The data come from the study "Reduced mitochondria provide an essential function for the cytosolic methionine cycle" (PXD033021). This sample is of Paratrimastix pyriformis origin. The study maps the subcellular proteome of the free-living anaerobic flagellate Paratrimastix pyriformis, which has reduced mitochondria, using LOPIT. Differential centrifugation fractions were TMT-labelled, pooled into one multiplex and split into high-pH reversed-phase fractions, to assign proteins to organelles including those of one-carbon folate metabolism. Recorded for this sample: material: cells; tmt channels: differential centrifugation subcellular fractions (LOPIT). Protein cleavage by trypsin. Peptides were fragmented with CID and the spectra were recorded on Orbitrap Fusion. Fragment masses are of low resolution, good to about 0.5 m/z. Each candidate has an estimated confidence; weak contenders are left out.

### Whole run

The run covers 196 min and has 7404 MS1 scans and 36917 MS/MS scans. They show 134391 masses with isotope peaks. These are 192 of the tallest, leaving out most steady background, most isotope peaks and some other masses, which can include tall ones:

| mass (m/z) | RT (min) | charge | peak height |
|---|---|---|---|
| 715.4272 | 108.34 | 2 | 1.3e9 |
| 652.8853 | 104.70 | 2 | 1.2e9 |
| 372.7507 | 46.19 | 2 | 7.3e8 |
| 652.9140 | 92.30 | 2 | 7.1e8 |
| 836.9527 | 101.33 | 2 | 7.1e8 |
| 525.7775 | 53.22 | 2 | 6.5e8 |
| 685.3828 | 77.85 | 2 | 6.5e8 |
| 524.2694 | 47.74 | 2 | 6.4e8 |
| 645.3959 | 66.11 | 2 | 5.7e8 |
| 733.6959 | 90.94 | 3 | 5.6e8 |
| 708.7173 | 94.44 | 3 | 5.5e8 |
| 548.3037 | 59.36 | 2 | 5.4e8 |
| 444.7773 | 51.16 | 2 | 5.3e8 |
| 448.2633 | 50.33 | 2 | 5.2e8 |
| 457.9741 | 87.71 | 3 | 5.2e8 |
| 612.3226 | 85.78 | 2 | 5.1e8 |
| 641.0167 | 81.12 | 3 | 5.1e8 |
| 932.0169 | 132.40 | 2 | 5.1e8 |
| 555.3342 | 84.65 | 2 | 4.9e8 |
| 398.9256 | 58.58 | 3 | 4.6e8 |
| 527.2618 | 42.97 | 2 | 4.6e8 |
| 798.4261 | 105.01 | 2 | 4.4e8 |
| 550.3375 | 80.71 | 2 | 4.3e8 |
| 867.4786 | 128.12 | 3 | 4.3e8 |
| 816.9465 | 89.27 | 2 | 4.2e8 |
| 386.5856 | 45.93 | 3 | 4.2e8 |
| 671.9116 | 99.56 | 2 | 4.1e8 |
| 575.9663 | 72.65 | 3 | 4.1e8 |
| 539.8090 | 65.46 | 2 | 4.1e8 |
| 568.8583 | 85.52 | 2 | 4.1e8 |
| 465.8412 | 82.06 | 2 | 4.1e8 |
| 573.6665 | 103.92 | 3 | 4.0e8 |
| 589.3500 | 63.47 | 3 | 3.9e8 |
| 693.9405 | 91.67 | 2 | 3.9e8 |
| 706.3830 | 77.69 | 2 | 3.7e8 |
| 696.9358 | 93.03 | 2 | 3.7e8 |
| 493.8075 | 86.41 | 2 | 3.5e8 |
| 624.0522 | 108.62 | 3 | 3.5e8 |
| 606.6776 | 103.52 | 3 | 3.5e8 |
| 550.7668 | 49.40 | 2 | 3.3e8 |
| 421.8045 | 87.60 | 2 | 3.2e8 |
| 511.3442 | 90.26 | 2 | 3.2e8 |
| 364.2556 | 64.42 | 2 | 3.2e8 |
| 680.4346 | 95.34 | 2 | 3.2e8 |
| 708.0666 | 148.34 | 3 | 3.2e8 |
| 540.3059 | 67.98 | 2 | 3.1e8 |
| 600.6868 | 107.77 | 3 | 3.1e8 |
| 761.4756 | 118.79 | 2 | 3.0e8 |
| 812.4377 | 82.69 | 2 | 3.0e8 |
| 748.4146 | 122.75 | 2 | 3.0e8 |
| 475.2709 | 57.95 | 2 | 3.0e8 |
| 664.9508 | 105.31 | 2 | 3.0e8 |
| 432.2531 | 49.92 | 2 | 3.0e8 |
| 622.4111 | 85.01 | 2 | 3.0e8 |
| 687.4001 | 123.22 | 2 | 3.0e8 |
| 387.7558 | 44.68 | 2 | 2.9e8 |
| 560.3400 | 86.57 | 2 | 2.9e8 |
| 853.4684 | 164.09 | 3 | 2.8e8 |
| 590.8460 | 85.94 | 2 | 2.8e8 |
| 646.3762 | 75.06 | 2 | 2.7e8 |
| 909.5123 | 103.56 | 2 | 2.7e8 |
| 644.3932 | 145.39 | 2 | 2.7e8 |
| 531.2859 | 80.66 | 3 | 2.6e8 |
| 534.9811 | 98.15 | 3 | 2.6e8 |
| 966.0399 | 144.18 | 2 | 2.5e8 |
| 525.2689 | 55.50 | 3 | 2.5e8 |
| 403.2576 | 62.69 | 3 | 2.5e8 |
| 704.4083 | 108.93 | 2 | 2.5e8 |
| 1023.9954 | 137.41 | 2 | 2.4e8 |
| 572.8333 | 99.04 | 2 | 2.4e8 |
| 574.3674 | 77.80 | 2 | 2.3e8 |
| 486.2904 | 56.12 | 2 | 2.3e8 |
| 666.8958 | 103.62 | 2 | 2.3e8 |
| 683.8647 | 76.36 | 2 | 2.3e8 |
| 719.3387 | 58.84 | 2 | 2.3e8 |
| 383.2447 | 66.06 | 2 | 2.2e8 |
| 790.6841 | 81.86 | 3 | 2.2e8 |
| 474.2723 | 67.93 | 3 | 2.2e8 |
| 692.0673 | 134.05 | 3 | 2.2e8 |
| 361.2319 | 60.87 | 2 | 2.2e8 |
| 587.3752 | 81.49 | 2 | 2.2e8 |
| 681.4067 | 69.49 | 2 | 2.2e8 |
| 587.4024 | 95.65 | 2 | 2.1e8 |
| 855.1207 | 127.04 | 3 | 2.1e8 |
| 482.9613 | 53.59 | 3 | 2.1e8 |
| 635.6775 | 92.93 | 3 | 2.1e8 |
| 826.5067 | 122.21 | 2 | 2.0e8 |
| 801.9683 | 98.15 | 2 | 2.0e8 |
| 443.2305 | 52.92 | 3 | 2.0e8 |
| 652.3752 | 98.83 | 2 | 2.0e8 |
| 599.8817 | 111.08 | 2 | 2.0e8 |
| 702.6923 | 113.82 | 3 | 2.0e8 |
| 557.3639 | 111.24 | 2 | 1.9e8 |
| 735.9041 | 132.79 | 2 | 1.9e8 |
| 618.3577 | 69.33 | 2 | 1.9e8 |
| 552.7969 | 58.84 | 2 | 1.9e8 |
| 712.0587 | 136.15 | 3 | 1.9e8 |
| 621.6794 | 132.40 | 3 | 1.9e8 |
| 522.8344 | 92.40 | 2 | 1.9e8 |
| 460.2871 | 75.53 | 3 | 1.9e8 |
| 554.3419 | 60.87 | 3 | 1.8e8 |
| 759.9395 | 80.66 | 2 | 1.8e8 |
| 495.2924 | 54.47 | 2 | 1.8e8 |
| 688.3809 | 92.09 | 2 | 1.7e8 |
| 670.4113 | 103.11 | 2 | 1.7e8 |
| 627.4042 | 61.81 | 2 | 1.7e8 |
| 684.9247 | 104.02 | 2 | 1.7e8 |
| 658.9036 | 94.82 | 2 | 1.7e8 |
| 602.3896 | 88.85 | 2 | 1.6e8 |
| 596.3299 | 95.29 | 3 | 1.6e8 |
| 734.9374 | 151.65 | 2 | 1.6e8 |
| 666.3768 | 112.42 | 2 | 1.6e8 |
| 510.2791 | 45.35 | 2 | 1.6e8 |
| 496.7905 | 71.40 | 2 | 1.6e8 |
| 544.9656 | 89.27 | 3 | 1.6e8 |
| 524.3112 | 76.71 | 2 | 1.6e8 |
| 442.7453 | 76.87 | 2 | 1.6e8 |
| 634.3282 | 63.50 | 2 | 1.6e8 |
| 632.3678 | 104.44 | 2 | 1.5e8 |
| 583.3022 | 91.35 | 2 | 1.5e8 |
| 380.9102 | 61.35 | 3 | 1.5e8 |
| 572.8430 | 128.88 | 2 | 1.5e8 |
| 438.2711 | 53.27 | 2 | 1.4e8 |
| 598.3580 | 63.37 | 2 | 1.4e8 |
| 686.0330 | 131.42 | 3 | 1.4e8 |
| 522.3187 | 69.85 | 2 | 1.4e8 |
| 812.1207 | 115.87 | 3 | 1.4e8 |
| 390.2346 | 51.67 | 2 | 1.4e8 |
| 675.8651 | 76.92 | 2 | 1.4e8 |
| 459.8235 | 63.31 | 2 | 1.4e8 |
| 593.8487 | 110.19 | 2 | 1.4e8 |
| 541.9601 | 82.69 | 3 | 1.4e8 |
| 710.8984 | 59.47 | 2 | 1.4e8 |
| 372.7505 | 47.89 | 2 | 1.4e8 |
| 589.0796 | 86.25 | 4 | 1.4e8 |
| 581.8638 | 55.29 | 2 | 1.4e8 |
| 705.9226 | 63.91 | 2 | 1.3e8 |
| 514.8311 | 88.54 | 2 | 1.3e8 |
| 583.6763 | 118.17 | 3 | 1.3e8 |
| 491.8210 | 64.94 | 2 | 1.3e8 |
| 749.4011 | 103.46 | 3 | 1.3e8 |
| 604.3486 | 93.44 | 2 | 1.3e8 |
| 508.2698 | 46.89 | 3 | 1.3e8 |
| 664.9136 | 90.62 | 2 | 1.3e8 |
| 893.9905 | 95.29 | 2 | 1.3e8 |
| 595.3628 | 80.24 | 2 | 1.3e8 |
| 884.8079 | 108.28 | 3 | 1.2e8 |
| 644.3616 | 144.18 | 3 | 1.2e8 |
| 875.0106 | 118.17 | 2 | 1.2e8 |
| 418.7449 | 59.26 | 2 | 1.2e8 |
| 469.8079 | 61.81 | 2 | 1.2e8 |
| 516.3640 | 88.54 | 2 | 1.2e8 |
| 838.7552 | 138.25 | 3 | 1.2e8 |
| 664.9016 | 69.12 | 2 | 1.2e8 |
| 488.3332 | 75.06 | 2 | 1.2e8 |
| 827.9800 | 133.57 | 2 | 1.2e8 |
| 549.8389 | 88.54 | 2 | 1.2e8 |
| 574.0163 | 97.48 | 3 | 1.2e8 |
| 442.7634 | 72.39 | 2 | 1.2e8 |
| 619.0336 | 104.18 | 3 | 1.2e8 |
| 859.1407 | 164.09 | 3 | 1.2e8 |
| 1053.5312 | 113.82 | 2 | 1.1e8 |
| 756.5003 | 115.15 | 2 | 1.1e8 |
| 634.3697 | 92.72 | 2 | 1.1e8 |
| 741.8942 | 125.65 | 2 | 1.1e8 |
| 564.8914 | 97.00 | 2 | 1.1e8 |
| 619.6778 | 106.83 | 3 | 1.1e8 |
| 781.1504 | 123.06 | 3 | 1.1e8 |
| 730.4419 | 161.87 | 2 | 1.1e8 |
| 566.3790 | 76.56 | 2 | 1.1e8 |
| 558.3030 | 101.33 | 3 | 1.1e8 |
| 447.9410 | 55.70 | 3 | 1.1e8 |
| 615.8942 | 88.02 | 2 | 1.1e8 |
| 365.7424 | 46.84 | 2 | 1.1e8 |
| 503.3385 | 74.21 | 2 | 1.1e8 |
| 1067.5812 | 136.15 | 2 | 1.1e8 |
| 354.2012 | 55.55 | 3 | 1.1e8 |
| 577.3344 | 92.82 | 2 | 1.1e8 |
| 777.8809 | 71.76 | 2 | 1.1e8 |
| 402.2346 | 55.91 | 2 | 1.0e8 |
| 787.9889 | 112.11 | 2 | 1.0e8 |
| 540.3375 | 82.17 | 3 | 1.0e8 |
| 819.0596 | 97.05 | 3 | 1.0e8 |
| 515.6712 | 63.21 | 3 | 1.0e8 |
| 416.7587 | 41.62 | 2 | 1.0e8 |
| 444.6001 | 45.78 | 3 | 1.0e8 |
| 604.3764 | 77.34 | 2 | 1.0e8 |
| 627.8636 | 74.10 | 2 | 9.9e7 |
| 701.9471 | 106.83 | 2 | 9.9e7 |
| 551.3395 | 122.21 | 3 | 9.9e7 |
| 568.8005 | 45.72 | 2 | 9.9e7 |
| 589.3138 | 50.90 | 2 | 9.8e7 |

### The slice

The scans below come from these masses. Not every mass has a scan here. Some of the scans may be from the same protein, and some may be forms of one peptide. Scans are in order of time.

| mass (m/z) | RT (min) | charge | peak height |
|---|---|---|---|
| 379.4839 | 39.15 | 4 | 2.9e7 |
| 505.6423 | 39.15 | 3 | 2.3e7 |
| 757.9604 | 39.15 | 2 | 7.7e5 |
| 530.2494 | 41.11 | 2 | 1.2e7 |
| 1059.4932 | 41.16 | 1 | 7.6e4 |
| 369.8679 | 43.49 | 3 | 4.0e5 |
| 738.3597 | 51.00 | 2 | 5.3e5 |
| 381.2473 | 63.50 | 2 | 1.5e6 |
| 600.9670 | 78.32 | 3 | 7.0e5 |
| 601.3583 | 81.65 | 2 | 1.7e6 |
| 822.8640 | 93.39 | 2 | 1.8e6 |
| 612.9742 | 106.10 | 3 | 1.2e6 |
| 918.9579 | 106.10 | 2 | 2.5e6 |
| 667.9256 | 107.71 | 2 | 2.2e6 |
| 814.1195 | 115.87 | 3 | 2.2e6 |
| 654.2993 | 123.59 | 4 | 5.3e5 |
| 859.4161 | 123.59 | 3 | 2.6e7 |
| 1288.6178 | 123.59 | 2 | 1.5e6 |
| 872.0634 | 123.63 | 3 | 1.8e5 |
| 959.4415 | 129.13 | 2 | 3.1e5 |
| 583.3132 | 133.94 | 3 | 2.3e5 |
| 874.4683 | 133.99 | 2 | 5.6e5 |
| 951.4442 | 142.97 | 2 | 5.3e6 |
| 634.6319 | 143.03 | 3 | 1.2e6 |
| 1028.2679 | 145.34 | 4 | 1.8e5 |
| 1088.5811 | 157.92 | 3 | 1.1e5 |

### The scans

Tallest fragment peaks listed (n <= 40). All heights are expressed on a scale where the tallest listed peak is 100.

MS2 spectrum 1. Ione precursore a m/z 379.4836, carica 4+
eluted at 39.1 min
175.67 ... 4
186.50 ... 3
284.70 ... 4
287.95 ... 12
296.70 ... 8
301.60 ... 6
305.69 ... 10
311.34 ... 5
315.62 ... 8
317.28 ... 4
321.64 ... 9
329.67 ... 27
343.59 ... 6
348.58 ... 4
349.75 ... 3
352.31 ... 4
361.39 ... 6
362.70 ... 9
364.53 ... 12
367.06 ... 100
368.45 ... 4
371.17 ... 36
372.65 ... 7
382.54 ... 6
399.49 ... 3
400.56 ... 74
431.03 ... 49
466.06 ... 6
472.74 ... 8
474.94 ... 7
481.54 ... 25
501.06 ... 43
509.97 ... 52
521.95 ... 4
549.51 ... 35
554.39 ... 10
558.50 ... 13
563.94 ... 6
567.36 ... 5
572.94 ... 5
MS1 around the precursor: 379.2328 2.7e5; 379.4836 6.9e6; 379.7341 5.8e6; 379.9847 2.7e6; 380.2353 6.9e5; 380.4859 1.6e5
Peptide call: [TMT6plex]-VAPGTHRPVPVR, confident
Protein: S-adenosylmethionine synthase (PAPYR_3833, A0ABQ8UNS9)
Fragment ions: 371.17 (y3), 567.36 (y5), 362.70 (y6++), 431.03 (y7++), 287.95 (y7+++), 481.54 (y8++), 321.64 (y8+++), 509.97 (y9++), 558.50 (y10++), 400.56 (b2), 554.39 (b4), 474.94 (b7++), 572.94 (b9++), 549.51 (y5-H2O)

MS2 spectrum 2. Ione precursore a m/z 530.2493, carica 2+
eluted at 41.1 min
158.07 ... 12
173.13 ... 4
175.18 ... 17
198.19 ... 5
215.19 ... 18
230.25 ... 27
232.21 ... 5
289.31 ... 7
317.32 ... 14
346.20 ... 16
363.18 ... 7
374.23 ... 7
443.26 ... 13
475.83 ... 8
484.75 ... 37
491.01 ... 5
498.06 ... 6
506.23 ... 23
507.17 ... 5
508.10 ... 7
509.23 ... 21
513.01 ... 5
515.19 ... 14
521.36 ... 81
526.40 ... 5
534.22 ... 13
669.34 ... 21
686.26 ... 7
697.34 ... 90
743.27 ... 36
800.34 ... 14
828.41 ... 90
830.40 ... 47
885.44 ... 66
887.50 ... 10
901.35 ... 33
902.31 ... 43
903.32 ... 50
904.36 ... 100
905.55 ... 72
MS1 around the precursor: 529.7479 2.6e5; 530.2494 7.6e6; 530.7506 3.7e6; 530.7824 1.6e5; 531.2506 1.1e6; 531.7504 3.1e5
Peptide call: [TMT6plex]-SGC[Carbamidomethyl]YMGR, confident
Protein: S-adenosylmethionine synthase (PAPYR_3833, A0ABQ8UNS9)
Fragment ions: 175.18 (y1), 232.21 (y2), 363.18 (y3), 526.40 (y4), 686.26 (y5), 743.27 (y6), 317.32 (b1), 374.23 (b2), 534.22 (b3), 697.34 (b4), 828.41 (b5), 885.44 (b6), 158.07 (y1-NH3), 215.19 (y2-NH3), 509.23 (y4-NH3), 289.31 (a1), 506.23 (a3), 346.20 (y3-NH3 or a2), 669.34 (y5-NH3 or a4), 521.36 (parent-H2O++)

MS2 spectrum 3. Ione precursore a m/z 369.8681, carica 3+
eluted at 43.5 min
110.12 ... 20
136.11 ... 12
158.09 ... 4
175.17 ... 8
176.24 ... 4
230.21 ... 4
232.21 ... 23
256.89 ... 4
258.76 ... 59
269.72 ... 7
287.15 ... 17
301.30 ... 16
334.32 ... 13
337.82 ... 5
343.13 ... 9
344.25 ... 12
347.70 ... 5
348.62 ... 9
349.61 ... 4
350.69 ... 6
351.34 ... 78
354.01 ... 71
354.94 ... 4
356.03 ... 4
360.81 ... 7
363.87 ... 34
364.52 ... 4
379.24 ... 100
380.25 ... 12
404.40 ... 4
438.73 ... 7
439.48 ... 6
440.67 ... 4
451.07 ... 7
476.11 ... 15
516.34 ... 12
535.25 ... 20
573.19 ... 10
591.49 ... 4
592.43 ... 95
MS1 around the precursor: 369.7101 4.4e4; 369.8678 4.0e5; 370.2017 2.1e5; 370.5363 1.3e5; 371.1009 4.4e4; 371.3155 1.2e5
Peptide call: [TMT6plex]-AAYGHFGR, confident
Protein: S-adenosylmethionine synthase (PAPYR_3833, A0ABQ8UNS9)
Fragment ions: 175.17 (y1), 232.21 (y2), 379.24 (y3), 516.34 (y4), 258.76 (y4++), 287.15 (y5++), 404.40 (y7++), 301.30 (b1), 535.25 (b3), 592.43 (b4), 438.73 (b6++), 344.25 (a2), 363.87 (parent-H2O+++), 110.12 (Imm-H), 136.11 (Imm-Y), 380.25 (y3 13C)

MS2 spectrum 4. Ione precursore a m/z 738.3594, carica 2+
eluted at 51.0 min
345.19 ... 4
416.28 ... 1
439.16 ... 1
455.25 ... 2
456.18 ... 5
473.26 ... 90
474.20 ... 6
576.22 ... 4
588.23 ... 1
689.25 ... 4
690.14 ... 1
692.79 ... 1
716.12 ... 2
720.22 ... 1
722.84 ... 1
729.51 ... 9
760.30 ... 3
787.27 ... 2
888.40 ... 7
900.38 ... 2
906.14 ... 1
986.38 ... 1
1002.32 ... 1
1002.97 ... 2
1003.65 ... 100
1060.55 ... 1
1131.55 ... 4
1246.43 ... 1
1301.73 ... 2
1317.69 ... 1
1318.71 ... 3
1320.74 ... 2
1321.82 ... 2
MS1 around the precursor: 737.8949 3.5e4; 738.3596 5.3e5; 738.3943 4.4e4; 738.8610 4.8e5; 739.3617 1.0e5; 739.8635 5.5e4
Peptide call: [TMT6plex]-DAC[Carbamidomethyl]LAQDPNSR, confident
Protein: S-adenosylmethionine synthase (PAPYR_3833, A0ABQ8UNS9)
Fragment ions: 473.26 (y4), 787.27 (y7), 900.38 (y8), 1131.55 (y10), 345.19 (b1), 576.22 (b3), 689.25 (b4), 760.30 (b5), 888.40 (b6), 1003.65 (b7), 456.18 (y4-NH3), 729.51 (parent-H2O++), 474.20 (y4 13C), 690.14 (b4 13C)

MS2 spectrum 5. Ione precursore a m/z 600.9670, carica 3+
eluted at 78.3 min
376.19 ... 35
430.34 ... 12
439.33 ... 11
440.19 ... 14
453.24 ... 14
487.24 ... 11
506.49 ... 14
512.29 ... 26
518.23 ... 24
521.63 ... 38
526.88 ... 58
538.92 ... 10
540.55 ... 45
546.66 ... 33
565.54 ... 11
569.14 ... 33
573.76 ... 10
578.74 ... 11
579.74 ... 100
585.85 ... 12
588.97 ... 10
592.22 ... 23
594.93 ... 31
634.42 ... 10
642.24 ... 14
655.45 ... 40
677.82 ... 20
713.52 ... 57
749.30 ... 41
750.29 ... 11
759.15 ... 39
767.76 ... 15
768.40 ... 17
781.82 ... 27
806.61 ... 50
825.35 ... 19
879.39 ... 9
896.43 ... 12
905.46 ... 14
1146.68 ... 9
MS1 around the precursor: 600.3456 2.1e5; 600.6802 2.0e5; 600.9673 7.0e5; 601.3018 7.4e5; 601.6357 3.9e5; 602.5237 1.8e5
Peptide call: [TMT6plex]-EAGFDGVQLHAAHGY, confident
Protein: NADH:flavin oxidoreductase (PAPYR_9173, A0ABQ8UEL7)
Fragment ions: 376.19 (y3), 518.23 (y5), 655.45 (y6), 768.40 (y7), 896.43 (y8), 526.88 (y10++), 430.34 (b2), 487.24 (b3), 634.42 (b4), 749.30 (b5), 806.61 (b6), 905.46 (b7), 453.24 (b7++), 1146.68 (b9), 573.76 (b9++), 642.24 (b10++), 713.52 (b12++), 781.82 (b13++), 521.63 (b13+++), 879.39 (y8-NH3), 594.93 (parent-H2O+++), 750.29 (b5 13C)

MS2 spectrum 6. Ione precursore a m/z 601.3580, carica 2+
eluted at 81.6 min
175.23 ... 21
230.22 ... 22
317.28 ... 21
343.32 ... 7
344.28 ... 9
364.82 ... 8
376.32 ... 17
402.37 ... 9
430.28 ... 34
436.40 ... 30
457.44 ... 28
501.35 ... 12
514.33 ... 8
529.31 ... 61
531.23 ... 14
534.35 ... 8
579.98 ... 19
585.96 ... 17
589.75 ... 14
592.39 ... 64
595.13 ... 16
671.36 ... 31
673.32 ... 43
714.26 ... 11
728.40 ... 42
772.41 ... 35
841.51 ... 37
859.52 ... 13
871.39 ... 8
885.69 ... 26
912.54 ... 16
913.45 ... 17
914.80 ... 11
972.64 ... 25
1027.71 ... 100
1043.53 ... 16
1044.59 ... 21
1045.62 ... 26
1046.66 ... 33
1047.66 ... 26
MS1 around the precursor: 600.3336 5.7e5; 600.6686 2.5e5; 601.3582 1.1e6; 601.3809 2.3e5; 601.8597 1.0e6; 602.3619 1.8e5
Peptide call: [TMT6plex]-SLVAAGLADR, confident
Protein: S-adenosylmethionine synthase (PAPYR_3833, A0ABQ8UNS9)
Fragment ions: 175.23 (y1), 531.23 (y5), 673.32 (y7), 772.41 (y8), 317.28 (b1), 430.28 (b2), 529.31 (b3), 671.36 (b5), 728.40 (b6), 364.82 (b6++), 841.51 (b7), 912.54 (b8), 1027.71 (b9), 343.32 (y3-H2O), 402.37 (a2), 501.35 (a3), 592.39 (parent-H2O++)

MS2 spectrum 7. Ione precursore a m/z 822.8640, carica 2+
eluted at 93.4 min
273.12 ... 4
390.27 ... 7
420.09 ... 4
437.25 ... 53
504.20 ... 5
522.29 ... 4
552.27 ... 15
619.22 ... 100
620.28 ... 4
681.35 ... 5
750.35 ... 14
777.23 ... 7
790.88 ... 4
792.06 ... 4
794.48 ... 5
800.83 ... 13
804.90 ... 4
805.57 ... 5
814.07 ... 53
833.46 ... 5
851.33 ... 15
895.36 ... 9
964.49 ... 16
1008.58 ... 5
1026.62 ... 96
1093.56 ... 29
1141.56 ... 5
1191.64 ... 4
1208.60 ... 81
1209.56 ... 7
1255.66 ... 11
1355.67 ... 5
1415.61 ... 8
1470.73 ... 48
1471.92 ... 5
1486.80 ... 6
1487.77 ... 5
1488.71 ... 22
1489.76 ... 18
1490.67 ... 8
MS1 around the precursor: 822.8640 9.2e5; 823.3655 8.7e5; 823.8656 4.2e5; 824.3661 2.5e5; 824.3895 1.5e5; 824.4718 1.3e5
Peptide call: [TMT6plex]-C[Carbamidomethyl]NDMTLEDFDR, confident
Protein: NADH:flavin oxidoreductase (PAPYR_9173, A0ABQ8UEL7)
Fragment ions: 437.25 (y3), 552.27 (y4), 681.35 (y5), 794.48 (y6), 895.36 (y7), 1026.62 (y8), 1141.56 (y9), 1255.66 (y10), 390.27 (b1), 504.20 (b2), 619.22 (b3), 750.35 (b4), 851.33 (b5), 964.49 (b6), 1093.56 (b7), 1208.60 (b8), 1355.67 (b9), 1470.73 (b10), 273.12 (y2-NH3), 1008.58 (y8-H2O), 833.46 (b5-H2O), 1191.64 (b8-NH3), 814.07 (parent-H2O++), 620.28 (b3 13C), 1209.56 (b8 13C), 1471.92 (b10 13C)

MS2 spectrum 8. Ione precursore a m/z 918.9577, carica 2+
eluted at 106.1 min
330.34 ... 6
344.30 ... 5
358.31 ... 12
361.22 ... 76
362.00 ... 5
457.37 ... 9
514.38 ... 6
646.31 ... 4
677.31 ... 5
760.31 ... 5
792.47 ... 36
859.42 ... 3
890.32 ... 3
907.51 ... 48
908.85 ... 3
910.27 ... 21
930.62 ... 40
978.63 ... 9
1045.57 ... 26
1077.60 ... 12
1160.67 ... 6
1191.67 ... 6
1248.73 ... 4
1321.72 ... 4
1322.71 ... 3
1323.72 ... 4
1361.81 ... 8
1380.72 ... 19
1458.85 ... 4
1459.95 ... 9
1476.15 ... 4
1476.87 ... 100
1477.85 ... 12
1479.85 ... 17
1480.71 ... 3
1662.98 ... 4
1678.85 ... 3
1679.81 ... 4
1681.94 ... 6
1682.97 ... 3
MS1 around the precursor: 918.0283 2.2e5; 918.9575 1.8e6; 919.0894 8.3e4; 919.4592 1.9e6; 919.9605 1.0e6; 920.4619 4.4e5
Peptide call: [TMT6plex]-QVGYDDAVNGIDWR, confident
Protein: S-adenosylmethionine synthase (PAPYR_3833, A0ABQ8UNS9)
Fragment ions: 361.22 (y2), 646.31 (y5), 760.31 (y6), 859.42 (y7), 930.62 (y8), 1045.57 (y9), 1160.67 (y10), 1323.72 (y11), 1380.72 (y12), 1479.85 (y13), 358.31 (b1), 457.37 (b2), 514.38 (b3), 792.47 (b5), 907.51 (b6), 978.63 (b7), 1077.60 (b8), 1191.67 (b9), 1248.73 (b10), 1361.81 (b11), 1476.87 (b12), 1662.98 (b13), 344.30 (y2-NH3), 1458.85 (b12-H2O), 330.34 (a1), 910.27 (parent-H2O++), 1477.85 (b12 13C), 1480.71 (y13 13C)

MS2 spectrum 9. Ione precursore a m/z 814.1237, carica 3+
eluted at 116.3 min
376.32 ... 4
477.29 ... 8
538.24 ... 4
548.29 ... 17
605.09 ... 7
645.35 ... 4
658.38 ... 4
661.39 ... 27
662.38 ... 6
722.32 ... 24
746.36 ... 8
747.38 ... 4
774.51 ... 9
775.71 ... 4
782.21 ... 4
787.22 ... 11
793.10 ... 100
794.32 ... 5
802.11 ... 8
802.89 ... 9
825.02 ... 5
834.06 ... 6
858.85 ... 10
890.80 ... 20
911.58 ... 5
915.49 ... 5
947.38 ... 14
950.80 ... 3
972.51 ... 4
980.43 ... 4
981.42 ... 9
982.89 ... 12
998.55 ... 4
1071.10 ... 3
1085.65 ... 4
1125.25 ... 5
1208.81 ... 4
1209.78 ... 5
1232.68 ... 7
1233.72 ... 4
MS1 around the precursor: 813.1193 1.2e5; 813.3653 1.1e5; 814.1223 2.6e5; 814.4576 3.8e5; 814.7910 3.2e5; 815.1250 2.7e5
Peptide call: [TMT6plex]-ATNETPELM[Oxidation]PLSHLLATK[TMT6plex], confident
Protein: S-adenosylmethionine synthase (PAPYR_3833, A0ABQ8UNS9)
Fragment ions: 376.32 (y1), 477.29 (y2), 548.29 (y3), 661.39 (y4), 774.51 (y5), 911.58 (y6), 998.55 (y7), 1208.81 (y9), 605.09 (y9++), 645.35 (b4), 746.36 (b5), 972.51 (b7), 1085.65 (b8), 1232.68 (b9), 722.32 (b11++), 834.06 (b13++), 890.80 (b14++), 947.38 (b15++), 982.89 (b16++), 825.02 (b13-H2O++), 662.38 (y4 13C), 747.38 (b5 13C), 1233.72 (b9 13C)

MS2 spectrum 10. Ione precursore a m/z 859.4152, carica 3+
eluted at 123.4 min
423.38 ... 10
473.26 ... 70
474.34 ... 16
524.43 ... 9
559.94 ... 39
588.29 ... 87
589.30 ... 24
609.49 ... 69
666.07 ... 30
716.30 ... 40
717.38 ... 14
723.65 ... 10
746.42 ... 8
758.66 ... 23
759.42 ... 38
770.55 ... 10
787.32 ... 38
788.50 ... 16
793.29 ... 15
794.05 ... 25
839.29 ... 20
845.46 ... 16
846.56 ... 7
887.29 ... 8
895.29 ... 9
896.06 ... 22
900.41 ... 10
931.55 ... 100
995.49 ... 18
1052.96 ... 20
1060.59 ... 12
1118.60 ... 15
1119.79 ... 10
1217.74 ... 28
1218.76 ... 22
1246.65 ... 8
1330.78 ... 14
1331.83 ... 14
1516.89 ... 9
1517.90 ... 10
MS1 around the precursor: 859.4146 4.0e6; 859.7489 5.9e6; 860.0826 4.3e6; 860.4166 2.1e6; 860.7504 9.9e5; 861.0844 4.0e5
Compared with scan 4, this peptide measures about 1100.52 Da heavier. The peaks in common include that scan's y4, y7 and y8.
Peptide call: [TMT6plex]-LC[Carbamidomethyl]DQVSDAVLDAC[Carbamidomethyl]LAQDPNSR, confident
Protein: S-adenosylmethionine synthase (PAPYR_3833, A0ABQ8UNS9)
Fragment ions: 473.26 (y4), 588.29 (y5), 716.30 (y6), 787.32 (y7), 900.41 (y8), 1060.59 (y9), 1246.65 (y11), 746.42 (b4), 845.46 (b5), 423.38 (b5++), 524.43 (b7++), 1118.60 (b8), 559.94 (b8++), 1217.74 (b9), 609.49 (b9++), 1330.78 (b10), 666.07 (b10++), 723.65 (b11++), 1516.89 (b12), 839.29 (b13++), 895.29 (b14++), 1052.96 (b17++), 474.34 (y4 13C), 589.30 (y5 13C), 717.38 (y6 13C), 788.50 (y7 13C), 846.56 (b5 13C), 1119.79 (b8 13C), 1218.76 (b9 13C), 1331.83 (b10 13C), 1517.90 (b12 13C)

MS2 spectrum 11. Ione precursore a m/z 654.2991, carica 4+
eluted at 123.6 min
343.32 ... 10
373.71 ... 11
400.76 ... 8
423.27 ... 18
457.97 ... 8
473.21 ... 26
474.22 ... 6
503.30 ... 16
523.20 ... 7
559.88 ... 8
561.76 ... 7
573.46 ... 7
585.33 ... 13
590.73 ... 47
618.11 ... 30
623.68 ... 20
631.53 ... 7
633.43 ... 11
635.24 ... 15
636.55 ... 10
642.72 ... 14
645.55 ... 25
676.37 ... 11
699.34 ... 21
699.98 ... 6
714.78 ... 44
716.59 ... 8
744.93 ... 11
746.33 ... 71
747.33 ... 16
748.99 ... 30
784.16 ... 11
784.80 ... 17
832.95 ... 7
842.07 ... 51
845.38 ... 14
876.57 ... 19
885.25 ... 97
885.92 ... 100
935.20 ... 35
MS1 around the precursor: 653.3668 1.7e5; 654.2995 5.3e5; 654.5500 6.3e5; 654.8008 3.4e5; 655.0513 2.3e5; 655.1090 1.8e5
Compared with scan 10, the neutral mass is about 37.94 Da heavier. Recurring here: scan 10's b4, b5, b8++ and y4.
Peptide call: [TMT6plex]-LC[Carbamidomethyl]DQVSDAVLDAC[Carbamidomethyl]LAQDPNSR plus a calcium ion in place of two protons (+37.947 Da), site not determined, probable
Protein: S-adenosylmethionine synthase (PAPYR_3833, A0ABQ8UNS9)
Fragment ions: 473.21 (y4), 642.72 (y11++), 748.99 (y13++), 784.80 (y14++), 842.07 (y15++), 885.25 (y16++), 935.20 (y17++), 343.32 (b1), 503.30 (b2), 746.33 (b4), 845.38 (b5), 559.88 (b8++), 832.95 (y15-H2O++), 876.57 (y16-H2O++), 699.34 (y12++ or y6-NH3), 474.22 (y4 13C), 747.33 (b4 13C)

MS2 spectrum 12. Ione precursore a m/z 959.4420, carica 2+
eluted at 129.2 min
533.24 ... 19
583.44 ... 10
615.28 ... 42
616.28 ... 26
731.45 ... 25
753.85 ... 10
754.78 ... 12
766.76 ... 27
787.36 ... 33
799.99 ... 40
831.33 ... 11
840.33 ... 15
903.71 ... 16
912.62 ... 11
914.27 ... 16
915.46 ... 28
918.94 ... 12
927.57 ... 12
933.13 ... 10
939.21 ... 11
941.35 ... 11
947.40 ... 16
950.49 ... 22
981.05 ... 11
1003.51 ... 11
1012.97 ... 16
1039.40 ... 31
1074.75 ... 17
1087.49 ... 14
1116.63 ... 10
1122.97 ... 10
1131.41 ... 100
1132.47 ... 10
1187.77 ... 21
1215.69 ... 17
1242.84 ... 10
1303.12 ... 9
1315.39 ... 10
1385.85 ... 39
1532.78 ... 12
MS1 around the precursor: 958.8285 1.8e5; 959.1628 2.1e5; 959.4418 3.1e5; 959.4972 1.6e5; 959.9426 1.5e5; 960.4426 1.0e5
Peptide call: [TMT6plex]-AEEDIGAGDQGIM[Oxidation]FGY, probable
Protein: S-adenosylmethionine synthase (PAPYR_3833, A0ABQ8UNS9)
Fragment ions: 533.24 (y4), 831.33 (y7), 1003.51 (y9), 1131.41 (y11), 787.36 (b5), 915.46 (b7), 1087.49 (b9), 1215.69 (b10), 1385.85 (b12), 1532.78 (b13), 950.49 (parent-H2O++), 1132.47 (y11 13C)

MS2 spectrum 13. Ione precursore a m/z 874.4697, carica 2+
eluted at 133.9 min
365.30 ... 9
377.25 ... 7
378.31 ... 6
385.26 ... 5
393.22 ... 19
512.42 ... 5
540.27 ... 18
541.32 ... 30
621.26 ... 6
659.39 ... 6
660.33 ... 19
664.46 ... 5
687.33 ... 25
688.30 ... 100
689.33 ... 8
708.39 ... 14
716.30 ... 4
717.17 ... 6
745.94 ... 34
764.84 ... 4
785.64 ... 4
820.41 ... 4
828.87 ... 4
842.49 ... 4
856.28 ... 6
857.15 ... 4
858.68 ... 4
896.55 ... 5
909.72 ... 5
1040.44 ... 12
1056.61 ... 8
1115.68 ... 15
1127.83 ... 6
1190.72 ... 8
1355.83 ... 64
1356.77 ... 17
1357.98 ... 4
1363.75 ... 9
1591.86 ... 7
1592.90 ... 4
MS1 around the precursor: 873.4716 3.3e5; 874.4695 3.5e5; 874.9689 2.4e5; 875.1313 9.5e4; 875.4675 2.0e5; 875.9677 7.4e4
Peptide call: [TMT6plex]-YPMAC[Carbamidomethyl]GMPILPLR, confident
Protein: Actin-related protein 2/3 complex subunit 3 (PAPYR_854, A0ABQ8UT04)
Fragment ions: 385.26 (y3), 708.39 (y6), 896.55 (y8), 1056.61 (y9), 1127.83 (y10), 1355.83 (y12), 393.22 (b1), 621.26 (b3), 1040.44 (b7), 1363.75 (b10), 365.30 (a1), 664.46 (a4), 1356.77 (y12 13C)

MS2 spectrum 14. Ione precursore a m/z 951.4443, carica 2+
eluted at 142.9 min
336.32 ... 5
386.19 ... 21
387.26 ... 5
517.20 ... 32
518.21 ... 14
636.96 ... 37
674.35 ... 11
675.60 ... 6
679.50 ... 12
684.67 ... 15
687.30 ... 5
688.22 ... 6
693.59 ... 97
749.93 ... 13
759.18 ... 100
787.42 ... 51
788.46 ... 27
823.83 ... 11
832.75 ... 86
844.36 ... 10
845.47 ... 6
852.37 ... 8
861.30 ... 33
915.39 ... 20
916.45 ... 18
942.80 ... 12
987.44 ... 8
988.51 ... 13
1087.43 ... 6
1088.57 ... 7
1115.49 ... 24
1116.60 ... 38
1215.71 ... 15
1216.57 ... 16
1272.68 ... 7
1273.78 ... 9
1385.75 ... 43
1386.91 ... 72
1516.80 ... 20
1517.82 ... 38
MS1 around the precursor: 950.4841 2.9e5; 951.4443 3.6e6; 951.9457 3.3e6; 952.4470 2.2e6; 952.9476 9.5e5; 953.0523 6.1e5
Against scan 12, this peptide measures about 16.00 Da lighter. Shared peaks include that scan's b5, b7, b9, b10 and b12. Shifted by that mass: that scan's b13 to 1516.80, y4 to 517.20, y9 to 987.44, y11 to 1115.49.
Peptide call: [TMT6plex]-AEEDIGAGDQGIMFGY, confident
Protein: S-adenosylmethionine synthase (PAPYR_3833, A0ABQ8UNS9)
Fragment ions: 386.19 (y3), 517.20 (y4), 687.30 (y6), 987.44 (y9), 1115.49 (y11), 674.35 (b4), 787.42 (b5), 844.36 (b6), 915.39 (b7), 1087.43 (b9), 1215.71 (b10), 1272.68 (b11), 1385.75 (b12), 1516.80 (b13), 387.26 (y3 13C), 518.21 (y4 13C), 788.46 (b5 13C), 845.47 (b6 13C)

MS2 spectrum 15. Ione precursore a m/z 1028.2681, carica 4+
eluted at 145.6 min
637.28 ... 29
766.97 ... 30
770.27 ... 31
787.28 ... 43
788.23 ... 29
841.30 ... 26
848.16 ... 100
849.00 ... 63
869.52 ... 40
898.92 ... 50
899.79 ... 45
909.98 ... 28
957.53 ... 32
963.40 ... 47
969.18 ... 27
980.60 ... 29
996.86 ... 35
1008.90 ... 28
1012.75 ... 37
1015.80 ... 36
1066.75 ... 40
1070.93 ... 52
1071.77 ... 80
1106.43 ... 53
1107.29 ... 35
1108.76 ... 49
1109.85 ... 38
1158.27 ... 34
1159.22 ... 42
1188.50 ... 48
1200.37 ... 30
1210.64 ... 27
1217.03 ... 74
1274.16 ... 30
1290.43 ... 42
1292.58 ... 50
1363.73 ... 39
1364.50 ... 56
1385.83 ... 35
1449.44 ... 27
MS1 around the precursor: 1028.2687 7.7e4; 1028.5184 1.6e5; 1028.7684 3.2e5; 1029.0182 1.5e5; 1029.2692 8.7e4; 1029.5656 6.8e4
Peptide call: [TMT6plex]-AEEDIGAGDQGIM[Oxidation]FGYATNETPELM[Oxidation]PLSHLLATK[TMT6plex], possible
Protein: S-adenosylmethionine synthase (PAPYR_3833, A0ABQ8UNS9), if the peptide is right
Fragment ions: 848.16 (y13++), 1070.93 (y17++), 1106.43 (y18++), 1008.90 (y25+++), 1108.76 (y29+++), 787.28 (b5), 1385.83 (b12), 766.97 (b13++), 1158.27 (b20++), 980.60 (y7-H2O)

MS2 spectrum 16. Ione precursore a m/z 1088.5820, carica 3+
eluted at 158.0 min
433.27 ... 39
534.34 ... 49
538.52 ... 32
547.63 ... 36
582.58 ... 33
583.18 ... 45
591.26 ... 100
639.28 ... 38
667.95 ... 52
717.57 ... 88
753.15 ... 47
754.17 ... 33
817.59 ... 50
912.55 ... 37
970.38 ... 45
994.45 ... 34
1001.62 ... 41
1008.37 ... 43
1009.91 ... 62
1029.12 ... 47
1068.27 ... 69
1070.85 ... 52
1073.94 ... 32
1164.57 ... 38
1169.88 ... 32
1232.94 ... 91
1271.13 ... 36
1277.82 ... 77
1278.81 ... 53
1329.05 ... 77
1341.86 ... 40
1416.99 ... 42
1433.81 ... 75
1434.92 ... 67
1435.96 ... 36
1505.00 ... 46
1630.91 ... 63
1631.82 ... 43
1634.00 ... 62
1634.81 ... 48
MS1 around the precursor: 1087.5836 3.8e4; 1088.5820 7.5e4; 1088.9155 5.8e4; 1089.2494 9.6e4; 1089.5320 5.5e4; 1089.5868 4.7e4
Peptide call: [TMT6plex]-C[Carbamidomethyl]LVQLSYAIGVAEPTSIYVDTYGTGK[TMT6plex], probable
Protein: S-adenosylmethionine synthase (PAPYR_3833, A0ABQ8UNS9)
Fragment ions: 433.27 (y2), 534.34 (y3), 591.26 (y4), 970.38 (y7), 1232.94 (y9), 1630.91 (y13), 994.45 (y17++), 1164.57 (b8), 1277.82 (b9), 1433.81 (b11), 1505.00 (b12), 1634.00 (b13), 817.59 (b13++), 1278.81 (b9 13C), 1434.92 (b11 13C), 1631.82 (y13 13C), 1634.81 (b13 13C)

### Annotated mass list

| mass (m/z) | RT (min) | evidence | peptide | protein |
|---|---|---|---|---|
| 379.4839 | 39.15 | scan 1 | [TMT6plex]-VAPGTHRPVPVR | S-adenosylmethionine synthase (A0ABQ8UNS9) |
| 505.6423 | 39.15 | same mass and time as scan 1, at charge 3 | [TMT6plex]-VAPGTHRPVPVR | S-adenosylmethionine synthase (A0ABQ8UNS9) |
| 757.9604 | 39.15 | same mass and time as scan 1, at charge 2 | [TMT6plex]-VAPGTHRPVPVR | S-adenosylmethionine synthase (A0ABQ8UNS9) |
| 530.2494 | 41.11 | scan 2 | [TMT6plex]-SGC[Carbamidomethyl]YMGR | S-adenosylmethionine synthase (A0ABQ8UNS9) |
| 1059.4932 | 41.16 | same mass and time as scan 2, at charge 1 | [TMT6plex]-SGC[Carbamidomethyl]YMGR | S-adenosylmethionine synthase (A0ABQ8UNS9) |
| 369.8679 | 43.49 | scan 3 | [TMT6plex]-AAYGHFGR | S-adenosylmethionine synthase (A0ABQ8UNS9) |
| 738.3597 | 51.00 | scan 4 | [TMT6plex]-DAC[Carbamidomethyl]LAQDPNSR | S-adenosylmethionine synthase (A0ABQ8UNS9) |
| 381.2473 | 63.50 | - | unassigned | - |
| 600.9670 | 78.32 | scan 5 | [TMT6plex]-EAGFDGVQLHAAHGY | NADH:flavin oxidoreductase (A0ABQ8UEL7) |
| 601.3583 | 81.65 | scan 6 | [TMT6plex]-SLVAAGLADR | S-adenosylmethionine synthase (A0ABQ8UNS9) |
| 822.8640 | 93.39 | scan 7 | [TMT6plex]-C[Carbamidomethyl]NDMTLEDFDR | NADH:flavin oxidoreductase (A0ABQ8UEL7) |
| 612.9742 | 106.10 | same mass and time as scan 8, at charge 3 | [TMT6plex]-QVGYDDAVNGIDWR | S-adenosylmethionine synthase (A0ABQ8UNS9) |
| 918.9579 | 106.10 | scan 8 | [TMT6plex]-QVGYDDAVNGIDWR | S-adenosylmethionine synthase (A0ABQ8UNS9) |
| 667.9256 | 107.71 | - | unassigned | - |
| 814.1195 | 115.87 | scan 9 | [TMT6plex]-ATNETPELM[Oxidation]PLSHLLATK[TMT6plex] | S-adenosylmethionine synthase (A0ABQ8UNS9) |
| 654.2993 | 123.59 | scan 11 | [TMT6plex]-LC[Carbamidomethyl]DQVSDAVLDAC[Carbamidomethyl]LAQDPNSR with a calcium ion in place of two protons (+37.947 Da); the site is not settled | S-adenosylmethionine synthase (A0ABQ8UNS9) |
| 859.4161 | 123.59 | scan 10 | [TMT6plex]-LC[Carbamidomethyl]DQVSDAVLDAC[Carbamidomethyl]LAQDPNSR | S-adenosylmethionine synthase (A0ABQ8UNS9) |
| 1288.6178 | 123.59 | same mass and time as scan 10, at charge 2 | [TMT6plex]-LC[Carbamidomethyl]DQVSDAVLDAC[Carbamidomethyl]LAQDPNSR | S-adenosylmethionine synthase (A0ABQ8UNS9) |
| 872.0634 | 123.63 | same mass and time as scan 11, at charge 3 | [TMT6plex]-LC[Carbamidomethyl]DQVSDAVLDAC[Carbamidomethyl]LAQDPNSR plus a calcium ion in place of two protons (+37.947 Da), site not determined | S-adenosylmethionine synthase (A0ABQ8UNS9) |
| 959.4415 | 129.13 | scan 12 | [TMT6plex]-AEEDIGAGDQGIM[Oxidation]FGY | S-adenosylmethionine synthase (A0ABQ8UNS9) |
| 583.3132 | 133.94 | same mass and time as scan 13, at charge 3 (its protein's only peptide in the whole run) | [TMT6plex]-YPMAC[Carbamidomethyl]GMPILPLR | Actin-related protein 2/3 complex subunit 3 (A0ABQ8UT04) (rests on one peptide) |
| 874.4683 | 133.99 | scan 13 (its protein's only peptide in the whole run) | [TMT6plex]-YPMAC[Carbamidomethyl]GMPILPLR | Actin-related protein 2/3 complex subunit 3 (A0ABQ8UT04) (rests on one peptide) |
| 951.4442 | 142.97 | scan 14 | [TMT6plex]-AEEDIGAGDQGIMFGY | S-adenosylmethionine synthase (A0ABQ8UNS9) |
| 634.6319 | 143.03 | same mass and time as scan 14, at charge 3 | [TMT6plex]-AEEDIGAGDQGIMFGY | S-adenosylmethionine synthase (A0ABQ8UNS9) |
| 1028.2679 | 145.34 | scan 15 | [TMT6plex]-AEEDIGAGDQGIM[Oxidation]FGYATNETPELM[Oxidation]PLSHLLATK[TMT6plex] (uncertain) | S-adenosylmethionine synthase (A0ABQ8UNS9), if the peptide is right |
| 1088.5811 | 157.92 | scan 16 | [TMT6plex]-C[Carbamidomethyl]LVQLSYAIGVAEPTSIYVDTYGTGK[TMT6plex] | S-adenosylmethionine synthase (A0ABQ8UNS9) |

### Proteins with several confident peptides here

- Scans 1, 2, 3, 4, 6, 8, 9, 10, 11, 12, 14 and 16: 10 peptides of S-adenosylmethionine synthase (PAPYR_3833, A0ABQ8UNS9). These scans cover residues 24-44, 80-93, 117-150, 181-192, 286-292, 297-332 and 368-375 of its 392 residues. Scan 15 may belong here too.
- Scans 5 and 7: 2 peptides of NADH:flavin oxidoreductase (PAPYR_9173, A0ABQ8UEL7). These scans cover residues 226-236 and 250-264 of its 539 residues.